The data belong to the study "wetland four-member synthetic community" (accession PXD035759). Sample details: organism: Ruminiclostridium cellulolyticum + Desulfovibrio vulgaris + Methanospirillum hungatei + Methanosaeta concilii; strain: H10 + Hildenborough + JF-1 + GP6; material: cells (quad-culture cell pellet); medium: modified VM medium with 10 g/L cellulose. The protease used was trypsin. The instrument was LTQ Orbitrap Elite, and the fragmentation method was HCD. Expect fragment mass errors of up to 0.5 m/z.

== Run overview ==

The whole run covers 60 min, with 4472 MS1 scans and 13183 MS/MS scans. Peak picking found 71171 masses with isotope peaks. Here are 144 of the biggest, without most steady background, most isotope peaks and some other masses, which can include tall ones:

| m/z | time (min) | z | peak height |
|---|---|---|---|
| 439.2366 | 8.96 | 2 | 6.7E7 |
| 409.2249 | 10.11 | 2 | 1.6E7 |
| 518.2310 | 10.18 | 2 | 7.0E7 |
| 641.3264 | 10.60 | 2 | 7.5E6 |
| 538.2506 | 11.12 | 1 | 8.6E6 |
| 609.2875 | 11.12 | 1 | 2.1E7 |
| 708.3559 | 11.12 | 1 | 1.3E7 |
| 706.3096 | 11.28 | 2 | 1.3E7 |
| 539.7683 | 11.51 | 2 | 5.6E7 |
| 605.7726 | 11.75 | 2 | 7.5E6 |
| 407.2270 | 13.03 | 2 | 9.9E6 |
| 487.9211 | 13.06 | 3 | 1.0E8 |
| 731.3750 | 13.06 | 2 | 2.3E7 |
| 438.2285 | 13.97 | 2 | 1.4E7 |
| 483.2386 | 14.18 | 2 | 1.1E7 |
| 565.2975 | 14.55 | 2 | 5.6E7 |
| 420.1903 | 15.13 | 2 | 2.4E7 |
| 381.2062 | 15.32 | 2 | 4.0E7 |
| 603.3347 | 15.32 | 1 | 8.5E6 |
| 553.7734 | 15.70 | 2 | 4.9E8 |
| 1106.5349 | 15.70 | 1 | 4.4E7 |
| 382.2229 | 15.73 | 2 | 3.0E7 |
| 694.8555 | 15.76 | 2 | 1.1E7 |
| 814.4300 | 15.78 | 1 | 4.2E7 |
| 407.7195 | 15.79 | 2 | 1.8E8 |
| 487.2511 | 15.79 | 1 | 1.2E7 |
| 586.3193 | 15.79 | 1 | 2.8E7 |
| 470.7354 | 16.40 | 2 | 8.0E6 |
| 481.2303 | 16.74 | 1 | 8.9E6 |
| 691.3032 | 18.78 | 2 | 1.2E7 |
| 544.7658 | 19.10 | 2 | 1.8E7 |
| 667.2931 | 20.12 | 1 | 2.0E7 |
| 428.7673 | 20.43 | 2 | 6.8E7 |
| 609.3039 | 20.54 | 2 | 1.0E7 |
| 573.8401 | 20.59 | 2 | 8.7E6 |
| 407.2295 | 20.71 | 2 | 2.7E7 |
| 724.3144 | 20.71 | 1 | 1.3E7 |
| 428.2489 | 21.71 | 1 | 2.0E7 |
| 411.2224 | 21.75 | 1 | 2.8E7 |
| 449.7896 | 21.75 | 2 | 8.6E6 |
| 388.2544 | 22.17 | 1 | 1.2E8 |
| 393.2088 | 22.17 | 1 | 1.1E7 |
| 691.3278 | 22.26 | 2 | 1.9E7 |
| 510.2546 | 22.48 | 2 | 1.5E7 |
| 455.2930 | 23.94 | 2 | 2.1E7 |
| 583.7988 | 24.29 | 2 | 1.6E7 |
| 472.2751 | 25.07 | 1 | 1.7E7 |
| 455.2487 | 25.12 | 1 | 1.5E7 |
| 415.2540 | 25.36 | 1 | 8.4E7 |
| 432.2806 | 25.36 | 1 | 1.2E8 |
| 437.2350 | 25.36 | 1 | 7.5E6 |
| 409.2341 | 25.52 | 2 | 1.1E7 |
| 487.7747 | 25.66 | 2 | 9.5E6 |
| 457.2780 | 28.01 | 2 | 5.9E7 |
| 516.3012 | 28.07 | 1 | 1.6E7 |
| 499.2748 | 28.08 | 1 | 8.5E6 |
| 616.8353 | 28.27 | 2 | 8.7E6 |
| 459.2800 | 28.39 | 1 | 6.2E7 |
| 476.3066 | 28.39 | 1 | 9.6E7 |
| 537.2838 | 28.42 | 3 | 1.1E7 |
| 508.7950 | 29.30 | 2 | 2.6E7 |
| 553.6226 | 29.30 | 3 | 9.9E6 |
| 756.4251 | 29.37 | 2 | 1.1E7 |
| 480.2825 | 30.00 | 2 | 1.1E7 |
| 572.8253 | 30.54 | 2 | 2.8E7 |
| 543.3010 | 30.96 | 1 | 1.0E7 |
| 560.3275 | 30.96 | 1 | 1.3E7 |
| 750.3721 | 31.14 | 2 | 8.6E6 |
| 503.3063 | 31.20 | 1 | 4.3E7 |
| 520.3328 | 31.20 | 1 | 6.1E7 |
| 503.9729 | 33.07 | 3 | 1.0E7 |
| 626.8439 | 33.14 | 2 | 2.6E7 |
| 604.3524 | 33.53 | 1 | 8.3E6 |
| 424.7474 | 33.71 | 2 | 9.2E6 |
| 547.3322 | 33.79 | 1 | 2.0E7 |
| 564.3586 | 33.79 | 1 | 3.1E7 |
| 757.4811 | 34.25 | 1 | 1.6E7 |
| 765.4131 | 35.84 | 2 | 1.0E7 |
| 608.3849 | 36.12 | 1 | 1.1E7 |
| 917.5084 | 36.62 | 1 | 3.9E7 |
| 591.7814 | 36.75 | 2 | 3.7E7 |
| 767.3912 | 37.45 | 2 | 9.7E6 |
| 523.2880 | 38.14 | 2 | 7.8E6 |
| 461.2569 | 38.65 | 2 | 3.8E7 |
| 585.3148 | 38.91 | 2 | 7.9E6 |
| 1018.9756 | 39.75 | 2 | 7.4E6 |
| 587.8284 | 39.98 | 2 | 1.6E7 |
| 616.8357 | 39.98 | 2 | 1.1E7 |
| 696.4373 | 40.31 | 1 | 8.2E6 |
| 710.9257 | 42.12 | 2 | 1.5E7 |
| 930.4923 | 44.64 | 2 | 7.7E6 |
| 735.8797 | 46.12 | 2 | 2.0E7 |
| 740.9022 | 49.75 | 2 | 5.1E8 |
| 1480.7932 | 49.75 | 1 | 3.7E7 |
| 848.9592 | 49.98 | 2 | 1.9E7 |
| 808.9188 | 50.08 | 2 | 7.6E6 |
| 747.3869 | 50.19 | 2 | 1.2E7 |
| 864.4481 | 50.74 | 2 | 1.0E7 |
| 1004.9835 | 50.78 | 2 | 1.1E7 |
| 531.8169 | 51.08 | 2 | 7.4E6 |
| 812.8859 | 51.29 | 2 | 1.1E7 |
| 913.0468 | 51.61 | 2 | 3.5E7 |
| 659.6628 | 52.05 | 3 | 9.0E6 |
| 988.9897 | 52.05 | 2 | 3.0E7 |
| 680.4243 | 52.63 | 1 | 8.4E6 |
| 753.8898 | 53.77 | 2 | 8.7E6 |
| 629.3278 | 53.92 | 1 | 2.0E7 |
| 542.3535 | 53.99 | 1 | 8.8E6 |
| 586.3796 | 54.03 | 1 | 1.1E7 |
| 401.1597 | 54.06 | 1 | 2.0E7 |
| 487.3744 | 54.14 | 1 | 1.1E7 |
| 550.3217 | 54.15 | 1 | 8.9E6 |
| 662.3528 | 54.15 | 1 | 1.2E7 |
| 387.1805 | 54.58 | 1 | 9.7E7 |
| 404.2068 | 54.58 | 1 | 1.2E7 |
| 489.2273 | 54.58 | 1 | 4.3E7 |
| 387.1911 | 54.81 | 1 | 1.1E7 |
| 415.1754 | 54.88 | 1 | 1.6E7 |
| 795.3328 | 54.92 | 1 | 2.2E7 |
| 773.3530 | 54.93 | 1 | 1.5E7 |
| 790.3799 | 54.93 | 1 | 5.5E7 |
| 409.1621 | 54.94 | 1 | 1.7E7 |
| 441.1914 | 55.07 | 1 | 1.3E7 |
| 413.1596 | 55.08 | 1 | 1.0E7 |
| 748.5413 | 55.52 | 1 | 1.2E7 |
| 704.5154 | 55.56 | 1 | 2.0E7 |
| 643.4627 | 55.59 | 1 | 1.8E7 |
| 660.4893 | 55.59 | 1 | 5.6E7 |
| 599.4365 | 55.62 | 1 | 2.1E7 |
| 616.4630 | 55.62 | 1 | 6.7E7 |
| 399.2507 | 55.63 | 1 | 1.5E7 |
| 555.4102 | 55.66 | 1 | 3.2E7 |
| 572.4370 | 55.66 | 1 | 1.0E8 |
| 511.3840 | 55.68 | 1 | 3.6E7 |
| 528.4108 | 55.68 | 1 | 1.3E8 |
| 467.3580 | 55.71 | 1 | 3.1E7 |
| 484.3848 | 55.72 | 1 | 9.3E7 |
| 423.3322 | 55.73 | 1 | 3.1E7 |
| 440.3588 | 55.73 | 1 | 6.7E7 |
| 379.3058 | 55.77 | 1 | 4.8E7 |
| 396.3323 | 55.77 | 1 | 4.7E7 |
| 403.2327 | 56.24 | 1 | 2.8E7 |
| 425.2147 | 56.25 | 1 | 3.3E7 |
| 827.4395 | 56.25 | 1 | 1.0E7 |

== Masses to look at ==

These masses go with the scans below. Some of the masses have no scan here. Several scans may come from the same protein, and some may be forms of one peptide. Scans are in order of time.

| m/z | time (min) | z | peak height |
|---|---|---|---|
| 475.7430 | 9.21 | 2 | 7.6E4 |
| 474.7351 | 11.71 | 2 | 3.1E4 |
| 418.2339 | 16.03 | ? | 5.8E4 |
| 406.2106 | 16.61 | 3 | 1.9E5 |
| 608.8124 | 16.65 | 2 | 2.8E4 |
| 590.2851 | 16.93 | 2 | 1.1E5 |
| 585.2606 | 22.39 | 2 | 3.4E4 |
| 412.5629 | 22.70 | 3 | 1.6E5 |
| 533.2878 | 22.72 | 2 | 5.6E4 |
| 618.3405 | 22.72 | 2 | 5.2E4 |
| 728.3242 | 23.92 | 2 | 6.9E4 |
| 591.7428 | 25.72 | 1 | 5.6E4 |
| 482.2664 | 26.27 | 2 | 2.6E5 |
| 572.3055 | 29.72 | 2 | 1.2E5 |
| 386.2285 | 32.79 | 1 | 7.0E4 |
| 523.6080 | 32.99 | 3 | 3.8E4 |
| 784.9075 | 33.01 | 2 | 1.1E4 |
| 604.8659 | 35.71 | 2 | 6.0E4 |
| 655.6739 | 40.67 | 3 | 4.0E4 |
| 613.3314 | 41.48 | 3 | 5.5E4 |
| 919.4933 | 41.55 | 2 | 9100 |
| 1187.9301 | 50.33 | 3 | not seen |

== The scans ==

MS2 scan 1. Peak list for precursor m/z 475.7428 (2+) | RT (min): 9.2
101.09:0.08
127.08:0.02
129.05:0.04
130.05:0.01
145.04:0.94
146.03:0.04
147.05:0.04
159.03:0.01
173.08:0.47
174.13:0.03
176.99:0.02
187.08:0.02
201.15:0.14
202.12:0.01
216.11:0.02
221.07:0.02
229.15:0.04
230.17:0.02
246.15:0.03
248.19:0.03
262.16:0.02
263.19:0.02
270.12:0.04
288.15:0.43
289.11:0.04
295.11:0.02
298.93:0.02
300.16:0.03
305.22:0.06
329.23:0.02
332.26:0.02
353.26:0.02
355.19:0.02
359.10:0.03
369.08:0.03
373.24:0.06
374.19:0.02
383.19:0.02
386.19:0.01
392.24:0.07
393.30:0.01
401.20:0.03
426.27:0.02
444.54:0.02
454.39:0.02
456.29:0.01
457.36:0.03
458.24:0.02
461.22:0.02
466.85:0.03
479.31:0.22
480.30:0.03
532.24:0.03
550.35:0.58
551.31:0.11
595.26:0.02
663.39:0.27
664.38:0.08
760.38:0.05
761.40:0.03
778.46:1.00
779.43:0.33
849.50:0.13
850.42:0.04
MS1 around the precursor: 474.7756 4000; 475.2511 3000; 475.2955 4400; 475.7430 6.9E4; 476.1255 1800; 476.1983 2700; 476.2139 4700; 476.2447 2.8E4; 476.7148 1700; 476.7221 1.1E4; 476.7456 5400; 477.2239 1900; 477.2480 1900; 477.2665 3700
Top hit: TADIASSGTK [99%]
From: 3-isopropylmalate dehydrogenase (leuB, B8I4G2)
Peak annotations: y8+ 778.46, a2+ 145.04, y6+ 550.35, b2+ 173.08, b3+ 288.15, y8+ iso1 779.43, y7+ 663.39, y5+ 479.31, y9+ 849.50, y6+ iso1 551.31, y7+ iso1 664.38, y4+ 392.24, a4+ 373.24, y3+ 305.22, y8-H2O+ 760.38, y9+ iso1 850.42, b3-H2O+ 270.12, y1+ 147.05, y1-H2O+ 129.05, y6-H2O+ 532.24, p-H2O++ 466.85, b4+ 401.20, y5+ iso1 480.30, y2+ 248.19, y7++ 332.26, y5-H2O+ 461.22, y4+ iso1 393.30

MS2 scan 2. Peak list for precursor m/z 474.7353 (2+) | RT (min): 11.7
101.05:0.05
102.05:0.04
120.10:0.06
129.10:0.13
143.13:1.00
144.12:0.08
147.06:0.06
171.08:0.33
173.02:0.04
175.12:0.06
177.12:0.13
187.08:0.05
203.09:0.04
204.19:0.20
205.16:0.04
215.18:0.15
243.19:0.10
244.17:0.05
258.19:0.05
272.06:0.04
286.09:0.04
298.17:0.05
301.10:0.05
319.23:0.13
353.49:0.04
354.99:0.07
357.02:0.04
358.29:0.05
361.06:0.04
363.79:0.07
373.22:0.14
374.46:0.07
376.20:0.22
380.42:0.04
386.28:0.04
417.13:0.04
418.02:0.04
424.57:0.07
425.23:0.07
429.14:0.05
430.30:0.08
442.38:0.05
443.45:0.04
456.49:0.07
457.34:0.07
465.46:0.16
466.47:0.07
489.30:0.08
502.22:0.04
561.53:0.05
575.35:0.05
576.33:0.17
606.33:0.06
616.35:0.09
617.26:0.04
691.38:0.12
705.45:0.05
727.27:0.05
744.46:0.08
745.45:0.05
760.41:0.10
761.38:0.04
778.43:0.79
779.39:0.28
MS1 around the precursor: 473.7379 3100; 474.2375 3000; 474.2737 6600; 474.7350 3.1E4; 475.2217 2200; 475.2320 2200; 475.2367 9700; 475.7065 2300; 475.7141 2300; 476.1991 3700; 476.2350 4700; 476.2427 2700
Top hit: AVSDSLGN[+0.9840]GK [98%]
From: DUF362 domain-containing protein (Ccel_0906, B8I8P5)
Peak annotations: a2+ 143.13, y8+ 778.43, b2+ 171.08, y8+ iso1 779.39, y4+ 376.20, y2+ 204.19, y6+ 576.33, b4+ 373.22, y3+ 319.23, y1-H2O+ 129.10, y7+ 691.38, y8-H2O+ 760.41, y9-H2O++ 430.30, y5+ 489.30, b3+ 258.19, y4-H2O+ 358.29, b8-H2O+ 727.27

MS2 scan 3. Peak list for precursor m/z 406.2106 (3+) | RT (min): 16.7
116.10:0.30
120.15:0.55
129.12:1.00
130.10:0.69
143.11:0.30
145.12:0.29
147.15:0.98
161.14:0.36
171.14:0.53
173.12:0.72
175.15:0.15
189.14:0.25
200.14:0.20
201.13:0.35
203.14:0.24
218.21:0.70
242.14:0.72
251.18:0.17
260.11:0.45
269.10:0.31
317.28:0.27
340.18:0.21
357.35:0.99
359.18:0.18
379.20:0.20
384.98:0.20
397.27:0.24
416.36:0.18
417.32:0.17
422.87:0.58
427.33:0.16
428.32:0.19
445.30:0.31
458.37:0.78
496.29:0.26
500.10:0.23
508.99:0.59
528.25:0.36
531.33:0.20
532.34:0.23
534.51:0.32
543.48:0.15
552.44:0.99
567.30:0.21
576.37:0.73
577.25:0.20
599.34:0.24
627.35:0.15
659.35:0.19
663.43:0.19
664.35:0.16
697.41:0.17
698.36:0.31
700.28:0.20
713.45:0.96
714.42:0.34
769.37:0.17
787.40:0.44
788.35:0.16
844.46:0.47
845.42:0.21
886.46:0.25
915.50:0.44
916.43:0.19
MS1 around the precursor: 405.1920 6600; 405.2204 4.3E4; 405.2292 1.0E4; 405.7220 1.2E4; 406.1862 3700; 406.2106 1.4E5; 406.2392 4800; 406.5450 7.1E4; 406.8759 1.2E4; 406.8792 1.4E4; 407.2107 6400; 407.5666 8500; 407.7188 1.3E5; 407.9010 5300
Top hit: ISTAMHMQVAK [99%]
From: DUF362 domain-containing protein (Ccel_0906, B8I8P5)
Peak annotations: y1-H2O+ 129.12, y10++ 552.44, y6++ 357.35, y1+ 147.15, y6+ 713.45, y8++ 458.37, y5+ 576.37, a2+ 173.12, y2+ 218.21, y9++ 508.99, y7++ 422.87, y7+ 844.46, y8+ 915.50, b2+ 201.13, y6+ iso1 714.42, y4+ 445.30, y3+ 317.28, y7+ iso1 845.42, y5+ iso1 577.25, y2-H2O+ 200.14, y8+ iso1 916.43, y4-NH3+ 428.32, y4-H2O+ 427.33, y10-H2O++ 543.48

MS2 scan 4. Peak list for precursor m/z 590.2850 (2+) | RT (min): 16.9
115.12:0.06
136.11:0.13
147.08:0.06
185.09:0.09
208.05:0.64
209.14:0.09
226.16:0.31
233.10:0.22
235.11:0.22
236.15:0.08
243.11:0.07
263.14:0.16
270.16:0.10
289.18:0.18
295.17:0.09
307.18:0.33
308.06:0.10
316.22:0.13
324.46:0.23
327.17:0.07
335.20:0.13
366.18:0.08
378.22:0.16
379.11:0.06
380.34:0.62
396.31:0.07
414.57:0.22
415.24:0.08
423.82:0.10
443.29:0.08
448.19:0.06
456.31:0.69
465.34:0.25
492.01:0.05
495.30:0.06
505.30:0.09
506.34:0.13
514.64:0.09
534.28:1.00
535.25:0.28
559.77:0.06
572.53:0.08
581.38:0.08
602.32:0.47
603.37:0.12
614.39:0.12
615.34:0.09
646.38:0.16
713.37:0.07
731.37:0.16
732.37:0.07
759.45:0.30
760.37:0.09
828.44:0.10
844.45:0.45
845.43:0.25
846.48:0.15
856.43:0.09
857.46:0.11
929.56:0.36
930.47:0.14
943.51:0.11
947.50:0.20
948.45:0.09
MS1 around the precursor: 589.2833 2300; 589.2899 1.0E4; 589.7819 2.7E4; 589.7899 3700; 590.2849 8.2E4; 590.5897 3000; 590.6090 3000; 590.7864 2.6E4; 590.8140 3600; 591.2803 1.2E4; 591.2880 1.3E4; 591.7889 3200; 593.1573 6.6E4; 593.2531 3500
Top hit: HGEPLPQSTVD [98%]
From: 3-isopropylmalate dehydrogenase (leuB, B8I4G2)
Peak annotations: b5+ 534.28, b7++ 380.34, b9-H2O+ 929.56, y7+ 759.45, b5+ iso1 535.25, y2+ 233.10, b9+ 947.50, y6+ 646.38, y3-H2O+ or b6++ 316.22, a5+ 506.34, b8-H2O+ 828.44, b8++ 423.82, y8+ 856.43, y7+ iso1 760.37, b9+ iso1 948.45, p-H2O++ 581.38

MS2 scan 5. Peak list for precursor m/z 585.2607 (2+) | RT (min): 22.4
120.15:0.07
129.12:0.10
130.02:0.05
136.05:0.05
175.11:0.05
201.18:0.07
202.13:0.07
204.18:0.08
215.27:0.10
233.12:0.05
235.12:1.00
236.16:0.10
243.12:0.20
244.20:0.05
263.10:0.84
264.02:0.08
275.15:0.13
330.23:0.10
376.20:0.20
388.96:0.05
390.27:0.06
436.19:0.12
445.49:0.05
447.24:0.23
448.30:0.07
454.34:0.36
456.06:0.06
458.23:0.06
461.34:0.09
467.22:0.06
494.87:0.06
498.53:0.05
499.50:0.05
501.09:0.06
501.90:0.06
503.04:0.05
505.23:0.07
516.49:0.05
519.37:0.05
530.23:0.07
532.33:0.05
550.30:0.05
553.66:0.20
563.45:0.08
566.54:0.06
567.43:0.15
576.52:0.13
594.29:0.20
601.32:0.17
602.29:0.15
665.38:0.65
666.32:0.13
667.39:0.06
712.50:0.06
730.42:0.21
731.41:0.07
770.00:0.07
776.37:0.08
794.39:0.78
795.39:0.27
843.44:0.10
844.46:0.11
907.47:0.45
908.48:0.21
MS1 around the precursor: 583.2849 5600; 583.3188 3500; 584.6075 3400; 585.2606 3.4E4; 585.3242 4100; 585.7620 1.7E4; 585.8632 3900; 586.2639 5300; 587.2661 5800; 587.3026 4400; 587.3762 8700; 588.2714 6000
Top hit: DFLEAM[+15.9949]GDAGK [99%]
From: DUF362 domain-containing protein (Ccel_0906, B8I8P5)
Peak annotations: a2+ 235.12, b2+ 263.10, y8+ 794.39, y7+ 665.38, y9+ 907.47, y9++ 454.34, y8+ iso1 795.39, y5+ 447.24, y9+ iso1 908.48, b3+ 376.20, y6+ 594.29, p-H2O++ 576.52, y7+ iso1 666.32, y3+ 275.15, y5-H2O++ 215.27, y1-H2O+ 129.12, y8-H2O+ 776.37, y2+ 204.18, Imm-F 120.15, y5+ iso1 448.30, b4+ 505.23, y4+ 390.27

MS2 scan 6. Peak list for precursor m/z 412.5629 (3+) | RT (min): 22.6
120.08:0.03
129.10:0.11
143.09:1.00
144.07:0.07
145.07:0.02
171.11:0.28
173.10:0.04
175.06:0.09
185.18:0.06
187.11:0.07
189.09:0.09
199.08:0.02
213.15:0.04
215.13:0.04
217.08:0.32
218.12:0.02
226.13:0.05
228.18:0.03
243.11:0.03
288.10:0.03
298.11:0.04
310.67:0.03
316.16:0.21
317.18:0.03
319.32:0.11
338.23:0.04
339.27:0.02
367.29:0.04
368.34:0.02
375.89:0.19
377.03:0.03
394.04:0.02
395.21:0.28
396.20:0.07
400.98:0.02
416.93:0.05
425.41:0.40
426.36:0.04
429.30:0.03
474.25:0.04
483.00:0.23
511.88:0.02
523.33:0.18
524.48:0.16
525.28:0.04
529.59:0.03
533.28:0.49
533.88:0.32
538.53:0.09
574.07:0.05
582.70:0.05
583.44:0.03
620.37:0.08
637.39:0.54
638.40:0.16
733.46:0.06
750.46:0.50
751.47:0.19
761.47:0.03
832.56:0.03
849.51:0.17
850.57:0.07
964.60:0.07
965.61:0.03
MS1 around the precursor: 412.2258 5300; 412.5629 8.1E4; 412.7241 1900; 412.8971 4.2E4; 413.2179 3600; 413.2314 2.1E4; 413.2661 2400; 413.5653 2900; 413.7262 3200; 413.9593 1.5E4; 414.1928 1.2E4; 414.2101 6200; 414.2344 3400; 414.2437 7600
Top hit: AVTDVLNKGYR [99%]
From: 3-isopropylmalate dehydrogenase (leuB, B8I4G2)
Peak annotations: a2+ 143.09, y5+ 637.39, y6+ 750.46, y9++ 533.28, y7++ 425.41, b2+ 171.11, y3+ 395.21, y8++ 483.00, y6++ 375.89, y6+ iso1 751.47, y4+ 523.33, y7+ 849.51, y5+ iso1 638.40, y5++ 319.32, y1+ 175.06, y5-NH3+ 620.37, y7+ iso1 850.57, y8+ 964.60, y3+ iso1 396.20, y6-NH3+ 733.46, y2+ 338.23, y8+ iso1 965.61

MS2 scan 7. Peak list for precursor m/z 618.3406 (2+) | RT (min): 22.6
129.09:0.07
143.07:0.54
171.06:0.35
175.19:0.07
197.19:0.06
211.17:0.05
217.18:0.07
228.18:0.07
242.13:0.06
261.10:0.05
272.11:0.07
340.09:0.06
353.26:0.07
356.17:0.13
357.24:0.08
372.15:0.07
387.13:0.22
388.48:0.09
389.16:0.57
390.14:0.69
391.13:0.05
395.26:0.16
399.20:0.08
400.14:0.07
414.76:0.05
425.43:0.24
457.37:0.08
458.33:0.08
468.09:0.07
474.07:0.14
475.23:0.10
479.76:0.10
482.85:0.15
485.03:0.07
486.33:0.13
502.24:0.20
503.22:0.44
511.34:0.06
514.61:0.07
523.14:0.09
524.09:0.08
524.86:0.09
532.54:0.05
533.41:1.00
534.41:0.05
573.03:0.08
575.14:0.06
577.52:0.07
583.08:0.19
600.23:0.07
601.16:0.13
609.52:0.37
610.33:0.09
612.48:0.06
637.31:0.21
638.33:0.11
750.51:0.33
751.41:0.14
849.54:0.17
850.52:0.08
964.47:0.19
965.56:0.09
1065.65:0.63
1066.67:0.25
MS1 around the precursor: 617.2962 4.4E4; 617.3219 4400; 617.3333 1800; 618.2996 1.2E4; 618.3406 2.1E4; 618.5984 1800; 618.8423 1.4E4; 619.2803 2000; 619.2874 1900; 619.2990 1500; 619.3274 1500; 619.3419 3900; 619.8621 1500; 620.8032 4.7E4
Same neutral mass as scan 6, at another charge and at about the same time. Recurring here: scan 6's y3+, y5+, y6+, y7+, y7++, y8+, y8++ and y9++.
Top hit: AVTDVLNKGYR [99%]
From: 3-isopropylmalate dehydrogenase (leuB, B8I4G2)
Peak annotations: y9++ 533.41, y9+ 1065.65, a2+ 143.07, p-H2O++ 609.52, b2+ 171.06, y6+ 750.51, y9+ iso1 1066.67, y7++ 425.43, b4+ 387.13, y5+ 637.31, y8+ 964.47, y10++ 583.08, y7+ 849.54, y3+ 395.26, y8++ 482.85, y6+ iso1 751.41, b5+ 486.33, y5+ iso1 638.33, y8+ iso1 965.56, y7+ iso1 850.52, y1+ 175.19, b3+ 272.11

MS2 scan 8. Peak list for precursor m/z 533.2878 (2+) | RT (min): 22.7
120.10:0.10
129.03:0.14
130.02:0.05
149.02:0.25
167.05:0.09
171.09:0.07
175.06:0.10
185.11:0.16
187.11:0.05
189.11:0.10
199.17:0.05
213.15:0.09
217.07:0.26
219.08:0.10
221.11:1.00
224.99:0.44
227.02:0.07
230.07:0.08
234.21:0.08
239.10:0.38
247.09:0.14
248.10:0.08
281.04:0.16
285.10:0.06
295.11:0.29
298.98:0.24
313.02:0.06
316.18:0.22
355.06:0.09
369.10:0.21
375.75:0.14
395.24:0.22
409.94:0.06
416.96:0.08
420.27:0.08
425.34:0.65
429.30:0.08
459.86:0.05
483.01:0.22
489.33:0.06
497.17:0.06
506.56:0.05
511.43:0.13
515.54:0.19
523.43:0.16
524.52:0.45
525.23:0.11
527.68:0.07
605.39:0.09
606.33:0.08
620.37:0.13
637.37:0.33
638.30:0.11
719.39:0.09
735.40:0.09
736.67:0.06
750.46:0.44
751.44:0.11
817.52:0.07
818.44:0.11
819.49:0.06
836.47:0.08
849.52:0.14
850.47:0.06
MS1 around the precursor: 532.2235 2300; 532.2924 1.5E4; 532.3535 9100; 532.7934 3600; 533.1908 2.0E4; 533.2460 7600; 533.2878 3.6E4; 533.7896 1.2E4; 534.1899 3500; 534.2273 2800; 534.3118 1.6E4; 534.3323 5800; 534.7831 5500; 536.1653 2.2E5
Compared with scan 7, the neutral mass is about 170.11 Da lighter. The two peak together, so the shorter may have broken off the longer in the ion source. The peaks in common include scan 7's y1+, y3+, y5+, y6+, y7+, y7++ and y8++. Moved by the same mass: scan 7's b4+ to 217.07 (b2+ here), b5+ to 316.18 (b3+ here).
Top hit: TDVLNKGYR [99%]
From: 3-isopropylmalate dehydrogenase (leuB, B8I4G2)
Peak annotations: y7++ 425.34, p-H2O++ 524.52, y6+ 750.46, y5+ 637.37, b2+ 217.07, b3+ 316.18, y3+ 395.24, y8++ 483.01, y4+ 523.43, y7+ 849.52, y6++ 375.75, y5-NH3+ 620.37, y5+ iso1 638.30, y6+ iso1 751.44, y1+ 175.06, a2+ 189.11, b4+ 429.30, y7+ iso1 850.47, b2-H2O+ 199.17

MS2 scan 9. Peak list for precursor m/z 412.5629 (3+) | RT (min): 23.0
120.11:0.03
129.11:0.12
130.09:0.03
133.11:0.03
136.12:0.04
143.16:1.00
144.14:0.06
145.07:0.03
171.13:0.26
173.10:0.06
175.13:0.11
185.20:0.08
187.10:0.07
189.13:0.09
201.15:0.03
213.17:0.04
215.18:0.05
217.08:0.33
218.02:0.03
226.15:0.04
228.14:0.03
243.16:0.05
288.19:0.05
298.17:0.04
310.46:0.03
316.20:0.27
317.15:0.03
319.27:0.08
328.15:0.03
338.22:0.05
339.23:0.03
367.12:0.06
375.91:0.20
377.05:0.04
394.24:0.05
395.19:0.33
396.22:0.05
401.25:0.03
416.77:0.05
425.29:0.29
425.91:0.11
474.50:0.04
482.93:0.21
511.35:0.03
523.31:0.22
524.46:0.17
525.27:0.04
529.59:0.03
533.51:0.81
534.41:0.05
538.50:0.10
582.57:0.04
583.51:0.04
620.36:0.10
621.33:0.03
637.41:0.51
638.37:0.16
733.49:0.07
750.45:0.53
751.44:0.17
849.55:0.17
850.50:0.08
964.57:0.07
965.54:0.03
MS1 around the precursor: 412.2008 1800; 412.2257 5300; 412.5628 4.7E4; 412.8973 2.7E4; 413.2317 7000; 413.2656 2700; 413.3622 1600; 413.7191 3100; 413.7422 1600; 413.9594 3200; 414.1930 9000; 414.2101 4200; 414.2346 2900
The same precursor as scan 6 and at about the same time. Recurring here: scan 6's y5++, y6+, y6++, y7+, y7++, y8+, y8++ and y9++.
Top hit: AVTDVLNKGYR [99%]
From: 3-isopropylmalate dehydrogenase (leuB, B8I4G2)
Peak annotations: a2+ 143.16, y9++ 533.51, y6+ 750.45, y5+ 637.41, y3+ 395.19, y7++ 425.29, b2+ 171.13, y4+ 523.31, y8++ 482.93, y6++ 375.91, y6+ iso1 751.44, y7+ 849.55, y5+ iso1 638.37, y1+ 175.13, y5-NH3+ 620.36, y5++ 319.27, y7+ iso1 850.50, y8+ 964.57, y2+ 338.22, y3+ iso1 396.22, Imm-Y 136.12, y8+ iso1 965.54, y5-NH3+ iso1 621.33

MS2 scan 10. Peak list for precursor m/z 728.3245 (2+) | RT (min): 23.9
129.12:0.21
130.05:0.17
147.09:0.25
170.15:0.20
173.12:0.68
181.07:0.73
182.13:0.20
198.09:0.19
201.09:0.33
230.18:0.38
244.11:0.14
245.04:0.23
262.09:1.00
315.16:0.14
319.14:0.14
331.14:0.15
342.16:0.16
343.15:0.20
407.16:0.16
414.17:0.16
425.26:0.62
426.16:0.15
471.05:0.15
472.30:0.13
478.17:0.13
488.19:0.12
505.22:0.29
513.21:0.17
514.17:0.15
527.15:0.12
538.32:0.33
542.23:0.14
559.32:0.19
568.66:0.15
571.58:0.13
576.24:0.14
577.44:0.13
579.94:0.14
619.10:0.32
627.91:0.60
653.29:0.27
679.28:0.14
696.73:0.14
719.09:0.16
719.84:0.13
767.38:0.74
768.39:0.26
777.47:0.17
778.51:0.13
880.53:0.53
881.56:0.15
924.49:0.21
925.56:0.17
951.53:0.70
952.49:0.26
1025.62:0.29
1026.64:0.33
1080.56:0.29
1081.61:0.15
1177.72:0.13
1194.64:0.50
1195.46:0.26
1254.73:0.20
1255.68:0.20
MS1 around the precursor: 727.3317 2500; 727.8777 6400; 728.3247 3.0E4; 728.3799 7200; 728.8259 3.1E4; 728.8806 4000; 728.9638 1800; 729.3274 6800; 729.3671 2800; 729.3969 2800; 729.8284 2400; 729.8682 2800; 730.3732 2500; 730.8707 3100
Top hit: NM[+15.9949]NEAINDIYDK [99%]
From: Thioesterase (Ccel_0672, B8I7C8)
Peak annotations: b2+ or y2+ 262.09, y6+ 767.38, y8+ 951.53, y3+ 425.26, y7+ 880.53, y10+ 1194.64, y4+ 538.32, y9+ 1080.56, b4+ 505.22, y5+ 653.29, y6+ iso1 768.39, y8+ iso1 952.49, y10+ iso1 1195.46, y1+ 147.09, b2-NH3+ 245.04, y1-H2O+ 129.12, y7+ iso1 881.56, y9+ iso1 1081.61, y3+ iso1 426.16, b5+ 576.24, b2-H2O+ or y2-H2O+ 244.11, b4-NH3+ 488.19

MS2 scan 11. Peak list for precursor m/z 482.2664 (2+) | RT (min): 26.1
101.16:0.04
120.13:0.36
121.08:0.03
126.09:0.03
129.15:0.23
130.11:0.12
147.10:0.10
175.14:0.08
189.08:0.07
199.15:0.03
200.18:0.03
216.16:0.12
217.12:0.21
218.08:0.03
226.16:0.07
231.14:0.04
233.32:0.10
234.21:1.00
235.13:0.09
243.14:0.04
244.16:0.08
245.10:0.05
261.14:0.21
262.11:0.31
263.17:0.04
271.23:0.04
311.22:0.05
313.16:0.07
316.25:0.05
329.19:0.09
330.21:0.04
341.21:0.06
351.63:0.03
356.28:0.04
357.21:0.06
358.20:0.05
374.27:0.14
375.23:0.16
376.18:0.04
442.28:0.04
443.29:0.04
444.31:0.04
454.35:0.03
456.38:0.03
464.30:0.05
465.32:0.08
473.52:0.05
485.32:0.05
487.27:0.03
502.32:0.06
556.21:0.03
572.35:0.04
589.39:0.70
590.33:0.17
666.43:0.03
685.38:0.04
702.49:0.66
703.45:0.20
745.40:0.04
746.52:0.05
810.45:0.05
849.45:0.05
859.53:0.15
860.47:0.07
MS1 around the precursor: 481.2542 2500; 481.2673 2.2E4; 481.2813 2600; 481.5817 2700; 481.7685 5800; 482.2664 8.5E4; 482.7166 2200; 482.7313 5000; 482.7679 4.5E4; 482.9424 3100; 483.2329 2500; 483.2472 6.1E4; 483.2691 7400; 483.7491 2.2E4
Top hit: NFISQLNK [99%]
From: Carboxyl-terminal protease (Ccel_2904, B8I898)
Peak annotations: a2+ 234.21, y5+ 589.39, y6+ 702.49, Imm-F 120.13, b2+ 262.11, y1-H2O+ 129.15, y2+ 261.14, b6+ 703.45, b5+ 590.33, b3+ 375.23, y3+ 374.27, y1+ 147.10, b2-H2O+ or y2-NH3+ 244.16, y4+ 502.32, y4-NH3+ 485.32, y7+ 849.45, y2-H2O+ 243.14, b3+ iso1 376.18, b4-H2O+ 444.31, y3-H2O+ 356.28

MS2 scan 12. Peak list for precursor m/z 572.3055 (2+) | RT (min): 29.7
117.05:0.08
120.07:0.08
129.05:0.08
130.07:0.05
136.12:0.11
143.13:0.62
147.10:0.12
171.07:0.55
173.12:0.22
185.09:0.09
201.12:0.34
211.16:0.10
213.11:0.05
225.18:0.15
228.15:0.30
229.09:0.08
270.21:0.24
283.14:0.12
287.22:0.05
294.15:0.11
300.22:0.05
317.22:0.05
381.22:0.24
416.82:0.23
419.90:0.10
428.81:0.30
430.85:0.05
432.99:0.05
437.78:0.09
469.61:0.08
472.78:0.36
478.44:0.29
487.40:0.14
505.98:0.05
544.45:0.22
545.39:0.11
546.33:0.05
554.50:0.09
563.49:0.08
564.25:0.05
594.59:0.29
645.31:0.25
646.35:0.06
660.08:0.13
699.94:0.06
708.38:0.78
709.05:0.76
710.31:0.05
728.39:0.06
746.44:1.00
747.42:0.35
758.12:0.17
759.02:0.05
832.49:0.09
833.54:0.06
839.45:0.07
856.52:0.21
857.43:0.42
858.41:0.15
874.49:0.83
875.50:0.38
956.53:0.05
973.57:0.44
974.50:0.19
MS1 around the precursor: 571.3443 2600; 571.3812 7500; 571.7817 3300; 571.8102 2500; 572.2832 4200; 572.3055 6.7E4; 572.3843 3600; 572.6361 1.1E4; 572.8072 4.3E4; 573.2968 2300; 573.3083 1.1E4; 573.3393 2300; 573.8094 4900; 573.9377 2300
Top hit: GLVQTTYSFK [99%]
From: Carboxyl-terminal protease (Ccel_2904, B8I898)
Peak annotations: y6+ 746.44, y7+ 874.49, a2+ 143.13, b2+ 171.07, y8+ 973.57, y7-NH3+ 857.43, y7+ iso1 875.50, y6+ iso1 747.42, y8-H2O++ 478.44, y5+ 645.31, y3+ or b4-NH3+ 381.22, b3+ 270.21, y4+ 544.45, y8+ iso1 974.50, y7-NH3+ iso1 858.41, y8++ 487.40, y1+ 147.10, y2+ 294.15, Imm-Y 136.12, y4+ iso1 545.39, b8-H2O+ 832.49, y7++ 437.78, Imm-F 120.07, p-H2O++ 563.49, y1-H2O+ 129.05, y5+ iso1 646.35, y6-H2O+ 728.39, y8-NH3+ 956.53

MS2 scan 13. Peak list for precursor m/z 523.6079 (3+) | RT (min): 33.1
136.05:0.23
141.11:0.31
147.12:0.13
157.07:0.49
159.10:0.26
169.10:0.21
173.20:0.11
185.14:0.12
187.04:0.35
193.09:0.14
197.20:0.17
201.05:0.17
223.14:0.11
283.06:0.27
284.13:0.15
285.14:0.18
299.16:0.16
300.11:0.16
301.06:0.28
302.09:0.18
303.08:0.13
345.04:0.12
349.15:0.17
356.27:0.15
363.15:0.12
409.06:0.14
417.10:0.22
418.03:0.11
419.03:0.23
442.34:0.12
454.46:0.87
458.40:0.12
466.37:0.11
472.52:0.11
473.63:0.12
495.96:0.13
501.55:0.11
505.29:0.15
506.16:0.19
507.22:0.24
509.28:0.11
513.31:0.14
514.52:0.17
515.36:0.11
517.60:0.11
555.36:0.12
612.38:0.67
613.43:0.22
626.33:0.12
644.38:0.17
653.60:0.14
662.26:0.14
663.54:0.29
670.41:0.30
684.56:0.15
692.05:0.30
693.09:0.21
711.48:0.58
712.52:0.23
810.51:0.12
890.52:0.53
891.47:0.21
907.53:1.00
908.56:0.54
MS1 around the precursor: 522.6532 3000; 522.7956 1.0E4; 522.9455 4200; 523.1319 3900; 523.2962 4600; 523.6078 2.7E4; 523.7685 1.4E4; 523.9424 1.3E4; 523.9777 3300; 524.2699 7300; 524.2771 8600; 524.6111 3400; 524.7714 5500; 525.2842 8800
Top hit: ADGSMSLPVVGGTHLK [99%]
From: DUF362 domain-containing protein (Ccel_0906, B8I8P5)
Peak annotations: y9+ 907.53, y9++ 454.46, y6+ 612.38, y7+ 711.48, y9+ iso1 908.56, b2+ 187.04, y14++ 692.05, y13++ 663.54, a2+ 159.10, y7+ iso1 712.52, y6+ iso1 613.43, b2-H2O+ 169.10, b7+ 662.26, y1+ 147.12, y5+ 555.36, y8+ 810.51

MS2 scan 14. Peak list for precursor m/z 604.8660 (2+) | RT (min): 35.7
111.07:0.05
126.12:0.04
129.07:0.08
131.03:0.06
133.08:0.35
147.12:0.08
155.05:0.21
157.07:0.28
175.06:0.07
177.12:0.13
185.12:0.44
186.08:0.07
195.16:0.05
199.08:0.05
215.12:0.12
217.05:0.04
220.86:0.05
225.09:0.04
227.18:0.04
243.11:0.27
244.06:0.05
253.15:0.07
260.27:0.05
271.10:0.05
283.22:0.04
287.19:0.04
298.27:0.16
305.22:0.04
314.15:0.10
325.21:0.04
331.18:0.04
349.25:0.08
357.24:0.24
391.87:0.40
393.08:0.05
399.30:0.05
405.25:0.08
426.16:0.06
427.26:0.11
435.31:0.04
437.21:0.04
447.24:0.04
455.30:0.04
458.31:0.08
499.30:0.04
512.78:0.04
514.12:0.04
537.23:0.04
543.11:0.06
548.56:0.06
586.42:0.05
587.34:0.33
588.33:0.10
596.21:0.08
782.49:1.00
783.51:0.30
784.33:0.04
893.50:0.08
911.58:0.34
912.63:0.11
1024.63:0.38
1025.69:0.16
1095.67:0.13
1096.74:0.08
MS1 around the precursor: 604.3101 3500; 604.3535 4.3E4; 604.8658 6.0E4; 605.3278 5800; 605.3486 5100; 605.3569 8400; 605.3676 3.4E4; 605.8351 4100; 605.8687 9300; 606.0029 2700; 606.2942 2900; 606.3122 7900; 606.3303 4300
Top hit: IAIEPNLTPIK [99%]
From: YkuS family protein (Ccel_3466, B8I291)
Peak annotations: y7+ 782.49, b2+ 185.12, y7++ 391.87, y9+ 1024.63, y8+ 911.58, y7+ iso1 783.51, a2+ 157.07, y2-NH3+ 243.11, y3+ 357.24, y9+ iso1 1025.69, b3+ 298.27, y10+ 1095.67, y8+ iso1 912.63, b4+ 427.26, y4+ 458.31, y8-H2O+ 893.50, y1-H2O+ 129.07, y1+ 147.12, y10+ iso1 1096.74, y2+ 260.27, a4+ 399.30, y9++ 512.78

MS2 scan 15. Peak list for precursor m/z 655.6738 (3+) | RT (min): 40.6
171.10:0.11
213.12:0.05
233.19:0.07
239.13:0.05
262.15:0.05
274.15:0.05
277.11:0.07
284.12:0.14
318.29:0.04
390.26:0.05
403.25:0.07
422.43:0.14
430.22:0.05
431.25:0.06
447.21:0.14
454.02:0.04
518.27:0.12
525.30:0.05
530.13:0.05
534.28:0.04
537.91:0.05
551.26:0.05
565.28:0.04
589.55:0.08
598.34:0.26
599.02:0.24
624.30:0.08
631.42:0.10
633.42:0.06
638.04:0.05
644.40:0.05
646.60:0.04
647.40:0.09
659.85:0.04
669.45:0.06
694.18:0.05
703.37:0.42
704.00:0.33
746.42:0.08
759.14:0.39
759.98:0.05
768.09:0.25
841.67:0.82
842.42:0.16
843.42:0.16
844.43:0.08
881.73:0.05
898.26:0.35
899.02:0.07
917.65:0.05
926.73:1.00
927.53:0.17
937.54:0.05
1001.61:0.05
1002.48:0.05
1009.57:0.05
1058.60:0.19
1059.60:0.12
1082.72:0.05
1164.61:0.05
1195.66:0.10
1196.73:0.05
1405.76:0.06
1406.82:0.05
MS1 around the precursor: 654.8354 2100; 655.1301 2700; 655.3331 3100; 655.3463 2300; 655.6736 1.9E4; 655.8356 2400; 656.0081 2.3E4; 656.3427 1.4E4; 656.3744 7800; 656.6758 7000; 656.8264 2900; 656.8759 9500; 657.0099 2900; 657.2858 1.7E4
Top hit: LGLFEPIHGSAPDIAGQDK [99%]
From: 3-isopropylmalate dehydrogenase (leuB, B8I4G2)
Peak annotations: y18++ 926.73, y16++ 841.67, y14++ 703.37, y17++ 898.26, y12++ 598.34, y15++ 768.09, y11+ 1058.60, y8+ 843.42, y4+ 447.21, y8++ 422.43, b3+ 284.12, y11+ iso1 1059.60, y5+ 518.27, b2+ 171.10, y6+ 631.42, y12+ 1195.66, y7+ 746.42, y8+ iso1 844.43, a4+ 403.25, b4+ 431.25, y14+ 1405.76, y2+ 262.15, y12+ iso1 1196.73, y10+ 1001.61, y3+ 390.26, y14+ iso1 1406.82, y4-NH3+ 430.22

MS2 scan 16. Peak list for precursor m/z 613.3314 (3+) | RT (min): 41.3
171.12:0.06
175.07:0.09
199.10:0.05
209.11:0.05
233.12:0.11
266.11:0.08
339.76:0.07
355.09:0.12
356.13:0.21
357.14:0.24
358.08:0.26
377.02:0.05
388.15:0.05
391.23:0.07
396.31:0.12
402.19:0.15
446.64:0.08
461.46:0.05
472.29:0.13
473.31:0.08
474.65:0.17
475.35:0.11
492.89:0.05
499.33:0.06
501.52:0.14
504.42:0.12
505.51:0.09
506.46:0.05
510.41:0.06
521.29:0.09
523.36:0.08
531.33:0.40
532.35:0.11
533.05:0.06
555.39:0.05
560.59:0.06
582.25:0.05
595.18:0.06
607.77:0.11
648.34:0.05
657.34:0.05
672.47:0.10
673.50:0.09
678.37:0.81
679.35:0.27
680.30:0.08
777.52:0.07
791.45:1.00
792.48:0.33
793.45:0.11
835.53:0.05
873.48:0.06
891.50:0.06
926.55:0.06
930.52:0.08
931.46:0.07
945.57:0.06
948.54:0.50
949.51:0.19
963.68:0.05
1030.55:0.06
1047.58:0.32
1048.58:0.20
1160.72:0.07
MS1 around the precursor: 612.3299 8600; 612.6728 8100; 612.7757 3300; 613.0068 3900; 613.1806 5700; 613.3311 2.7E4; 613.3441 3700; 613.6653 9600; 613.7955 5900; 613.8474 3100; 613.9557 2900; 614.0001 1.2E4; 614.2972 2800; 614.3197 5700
Top hit: KYVIGSENGVLFEQVR [99%]
From: Adenylate cyclase (Ccel_2507, B8I670)
Peak annotations: y6+ 791.45, y5+ 678.37, b9+ 948.54, y4+ 531.33, y6+ iso1 792.48, b10+ 1047.58, y5+ iso1 679.35, b10+ iso1 1048.58, b9+ iso1 949.51, b9++ or y8++ 474.65, y3+ 402.19, b4+ 504.42, y6++ 396.31, y4+ iso1 532.35, y1+ 175.07, b9-H2O+ or y8-NH3+ 930.52, b11+ 1160.72, b7+ 777.52, b3+ 391.23, y5++ 339.76, b10-NH3+ 1030.55, b8+ 891.50, b6+ 648.34

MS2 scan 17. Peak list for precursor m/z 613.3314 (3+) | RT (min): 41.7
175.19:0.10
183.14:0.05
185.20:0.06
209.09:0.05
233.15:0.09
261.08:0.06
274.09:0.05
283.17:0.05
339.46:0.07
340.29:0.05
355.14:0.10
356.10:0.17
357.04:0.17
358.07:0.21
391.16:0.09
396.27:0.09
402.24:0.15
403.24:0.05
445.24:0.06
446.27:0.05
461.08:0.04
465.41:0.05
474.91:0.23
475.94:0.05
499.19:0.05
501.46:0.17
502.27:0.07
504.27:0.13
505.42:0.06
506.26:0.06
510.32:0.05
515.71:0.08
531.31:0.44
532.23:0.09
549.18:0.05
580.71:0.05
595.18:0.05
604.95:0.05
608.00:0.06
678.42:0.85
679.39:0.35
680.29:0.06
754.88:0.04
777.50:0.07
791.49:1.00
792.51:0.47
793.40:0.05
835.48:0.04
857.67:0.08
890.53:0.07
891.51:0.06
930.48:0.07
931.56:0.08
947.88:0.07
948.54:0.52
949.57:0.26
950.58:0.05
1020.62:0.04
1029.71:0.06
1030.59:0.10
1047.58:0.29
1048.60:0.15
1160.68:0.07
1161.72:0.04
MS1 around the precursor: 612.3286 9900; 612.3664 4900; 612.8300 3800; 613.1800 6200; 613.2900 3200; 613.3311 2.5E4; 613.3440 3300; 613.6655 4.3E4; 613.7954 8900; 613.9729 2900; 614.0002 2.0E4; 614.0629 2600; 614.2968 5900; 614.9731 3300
Same precursor as scan 16 and at about the same time. Shared peaks include that scan's b10+, b11+, y1+, y3+, y4+, y5+, y6+ and y6++.
Top hit: KYVIGSENGVLFEQVR [99%]
From: Adenylate cyclase (Ccel_2507, B8I670)
Peak annotations: y6+ 791.49, y5+ 678.42, b9+ 948.54, y6+ iso1 792.51, y4+ 531.31, y5+ iso1 679.39, b10+ 1047.58, b9+ iso1 949.57, b9++ 474.91, b10+ iso1 1048.60, y3+ 402.24, b4+ 504.27, b10-NH3+ 1030.59, y1+ 175.19, y6++ 396.27, y4+ iso1 532.23, b3+ 391.16, b7+ 777.50, b11+ 1160.68, y7+ 890.53, b4+ iso1 505.42, y3+ iso1 403.24, b11+ iso1 1161.72

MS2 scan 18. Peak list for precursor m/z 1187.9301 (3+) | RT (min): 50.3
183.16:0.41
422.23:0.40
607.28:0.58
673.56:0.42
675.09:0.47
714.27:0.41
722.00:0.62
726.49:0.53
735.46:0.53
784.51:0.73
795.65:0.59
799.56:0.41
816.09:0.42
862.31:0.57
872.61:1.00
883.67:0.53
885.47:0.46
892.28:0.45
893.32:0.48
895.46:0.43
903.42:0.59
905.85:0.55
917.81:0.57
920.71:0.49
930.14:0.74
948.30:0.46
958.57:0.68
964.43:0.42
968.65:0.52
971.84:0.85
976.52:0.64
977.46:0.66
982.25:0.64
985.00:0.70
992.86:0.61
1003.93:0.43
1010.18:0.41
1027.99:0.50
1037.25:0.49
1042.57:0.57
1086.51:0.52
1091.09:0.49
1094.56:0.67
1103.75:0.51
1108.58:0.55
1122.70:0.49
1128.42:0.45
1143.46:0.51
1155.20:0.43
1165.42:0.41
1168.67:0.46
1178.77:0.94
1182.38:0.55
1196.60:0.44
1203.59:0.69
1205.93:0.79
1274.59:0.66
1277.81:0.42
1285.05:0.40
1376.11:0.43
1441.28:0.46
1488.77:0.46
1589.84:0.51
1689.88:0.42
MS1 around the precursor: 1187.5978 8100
Top hit: no peptide assigned

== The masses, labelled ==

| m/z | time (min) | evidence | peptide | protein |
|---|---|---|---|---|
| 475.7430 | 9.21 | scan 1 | TADIASSGTK | leuB |
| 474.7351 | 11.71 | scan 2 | AVSDSLGN[+0.9840]GK | DUF362 domain-containing protein (B8I8P5) |
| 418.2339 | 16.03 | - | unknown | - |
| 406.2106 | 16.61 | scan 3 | ISTAMHMQVAK | DUF362 domain-containing protein (B8I8P5) |
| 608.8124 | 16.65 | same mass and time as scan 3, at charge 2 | ISTAMHMQVAK | DUF362 domain-containing protein (B8I8P5) |
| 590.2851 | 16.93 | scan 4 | HGEPLPQSTVD | leuB |
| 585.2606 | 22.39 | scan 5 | DFLEAM[+15.9949]GDAGK | DUF362 domain-containing protein (B8I8P5) |
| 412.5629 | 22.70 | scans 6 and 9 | AVTDVLNKGYR | leuB |
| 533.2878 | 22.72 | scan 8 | TDVLNKGYR | leuB |
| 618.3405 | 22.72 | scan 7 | AVTDVLNKGYR | leuB |
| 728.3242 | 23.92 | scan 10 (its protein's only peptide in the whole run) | NM[+15.9949]NEAINDIYDK | Thioesterase (B8I7C8) (rests on one peptide) |
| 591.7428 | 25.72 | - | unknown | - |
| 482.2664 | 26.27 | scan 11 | NFISQLNK | Carboxyl-terminal protease (B8I898) |
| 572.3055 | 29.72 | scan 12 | GLVQTTYSFK | Carboxyl-terminal protease (B8I898) |
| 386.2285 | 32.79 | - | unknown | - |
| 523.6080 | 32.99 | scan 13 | ADGSMSLPVVGGTHLK | DUF362 domain-containing protein (B8I8P5) |
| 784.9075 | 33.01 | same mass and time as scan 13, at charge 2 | ADGSMSLPVVGGTHLK | DUF362 domain-containing protein (B8I8P5) |
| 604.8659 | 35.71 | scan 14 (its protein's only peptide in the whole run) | IAIEPNLTPIK | YkuS family protein (B8I291) (rests on one peptide) |
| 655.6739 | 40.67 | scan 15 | LGLFEPIHGSAPDIAGQDK | leuB |
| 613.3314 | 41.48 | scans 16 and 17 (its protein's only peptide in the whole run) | KYVIGSENGVLFEQVR | Adenylate cyclase (B8I670) (rests on one peptide) |
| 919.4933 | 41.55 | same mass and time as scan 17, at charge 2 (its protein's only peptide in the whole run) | KYVIGSENGVLFEQVR | Adenylate cyclase (B8I670) (rests on one peptide) |
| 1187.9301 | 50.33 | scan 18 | unknown | - |

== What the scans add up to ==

- Scans 1, 4, 6, 7, 8, 9 and 15: 5 peptides of 3-isopropylmalate dehydrogenase (leuB, B8I4G2). These scans cover residues 51-61, 273-291 and 321-341 of its 356 residues.
- Scans 2, 3, 5 and 13: 4 peptides of DUF362 domain-containing protein (Ccel_0906, B8I8P5). These scans cover residues 130-140, 155-170 and 235-255 of its 345 residues.
- Scans 11 and 12: 2 peptides of Carboxyl-terminal protease (Ccel_2904, B8I898). These scans cover residues 235-242 and 339-348 of its 415 residues.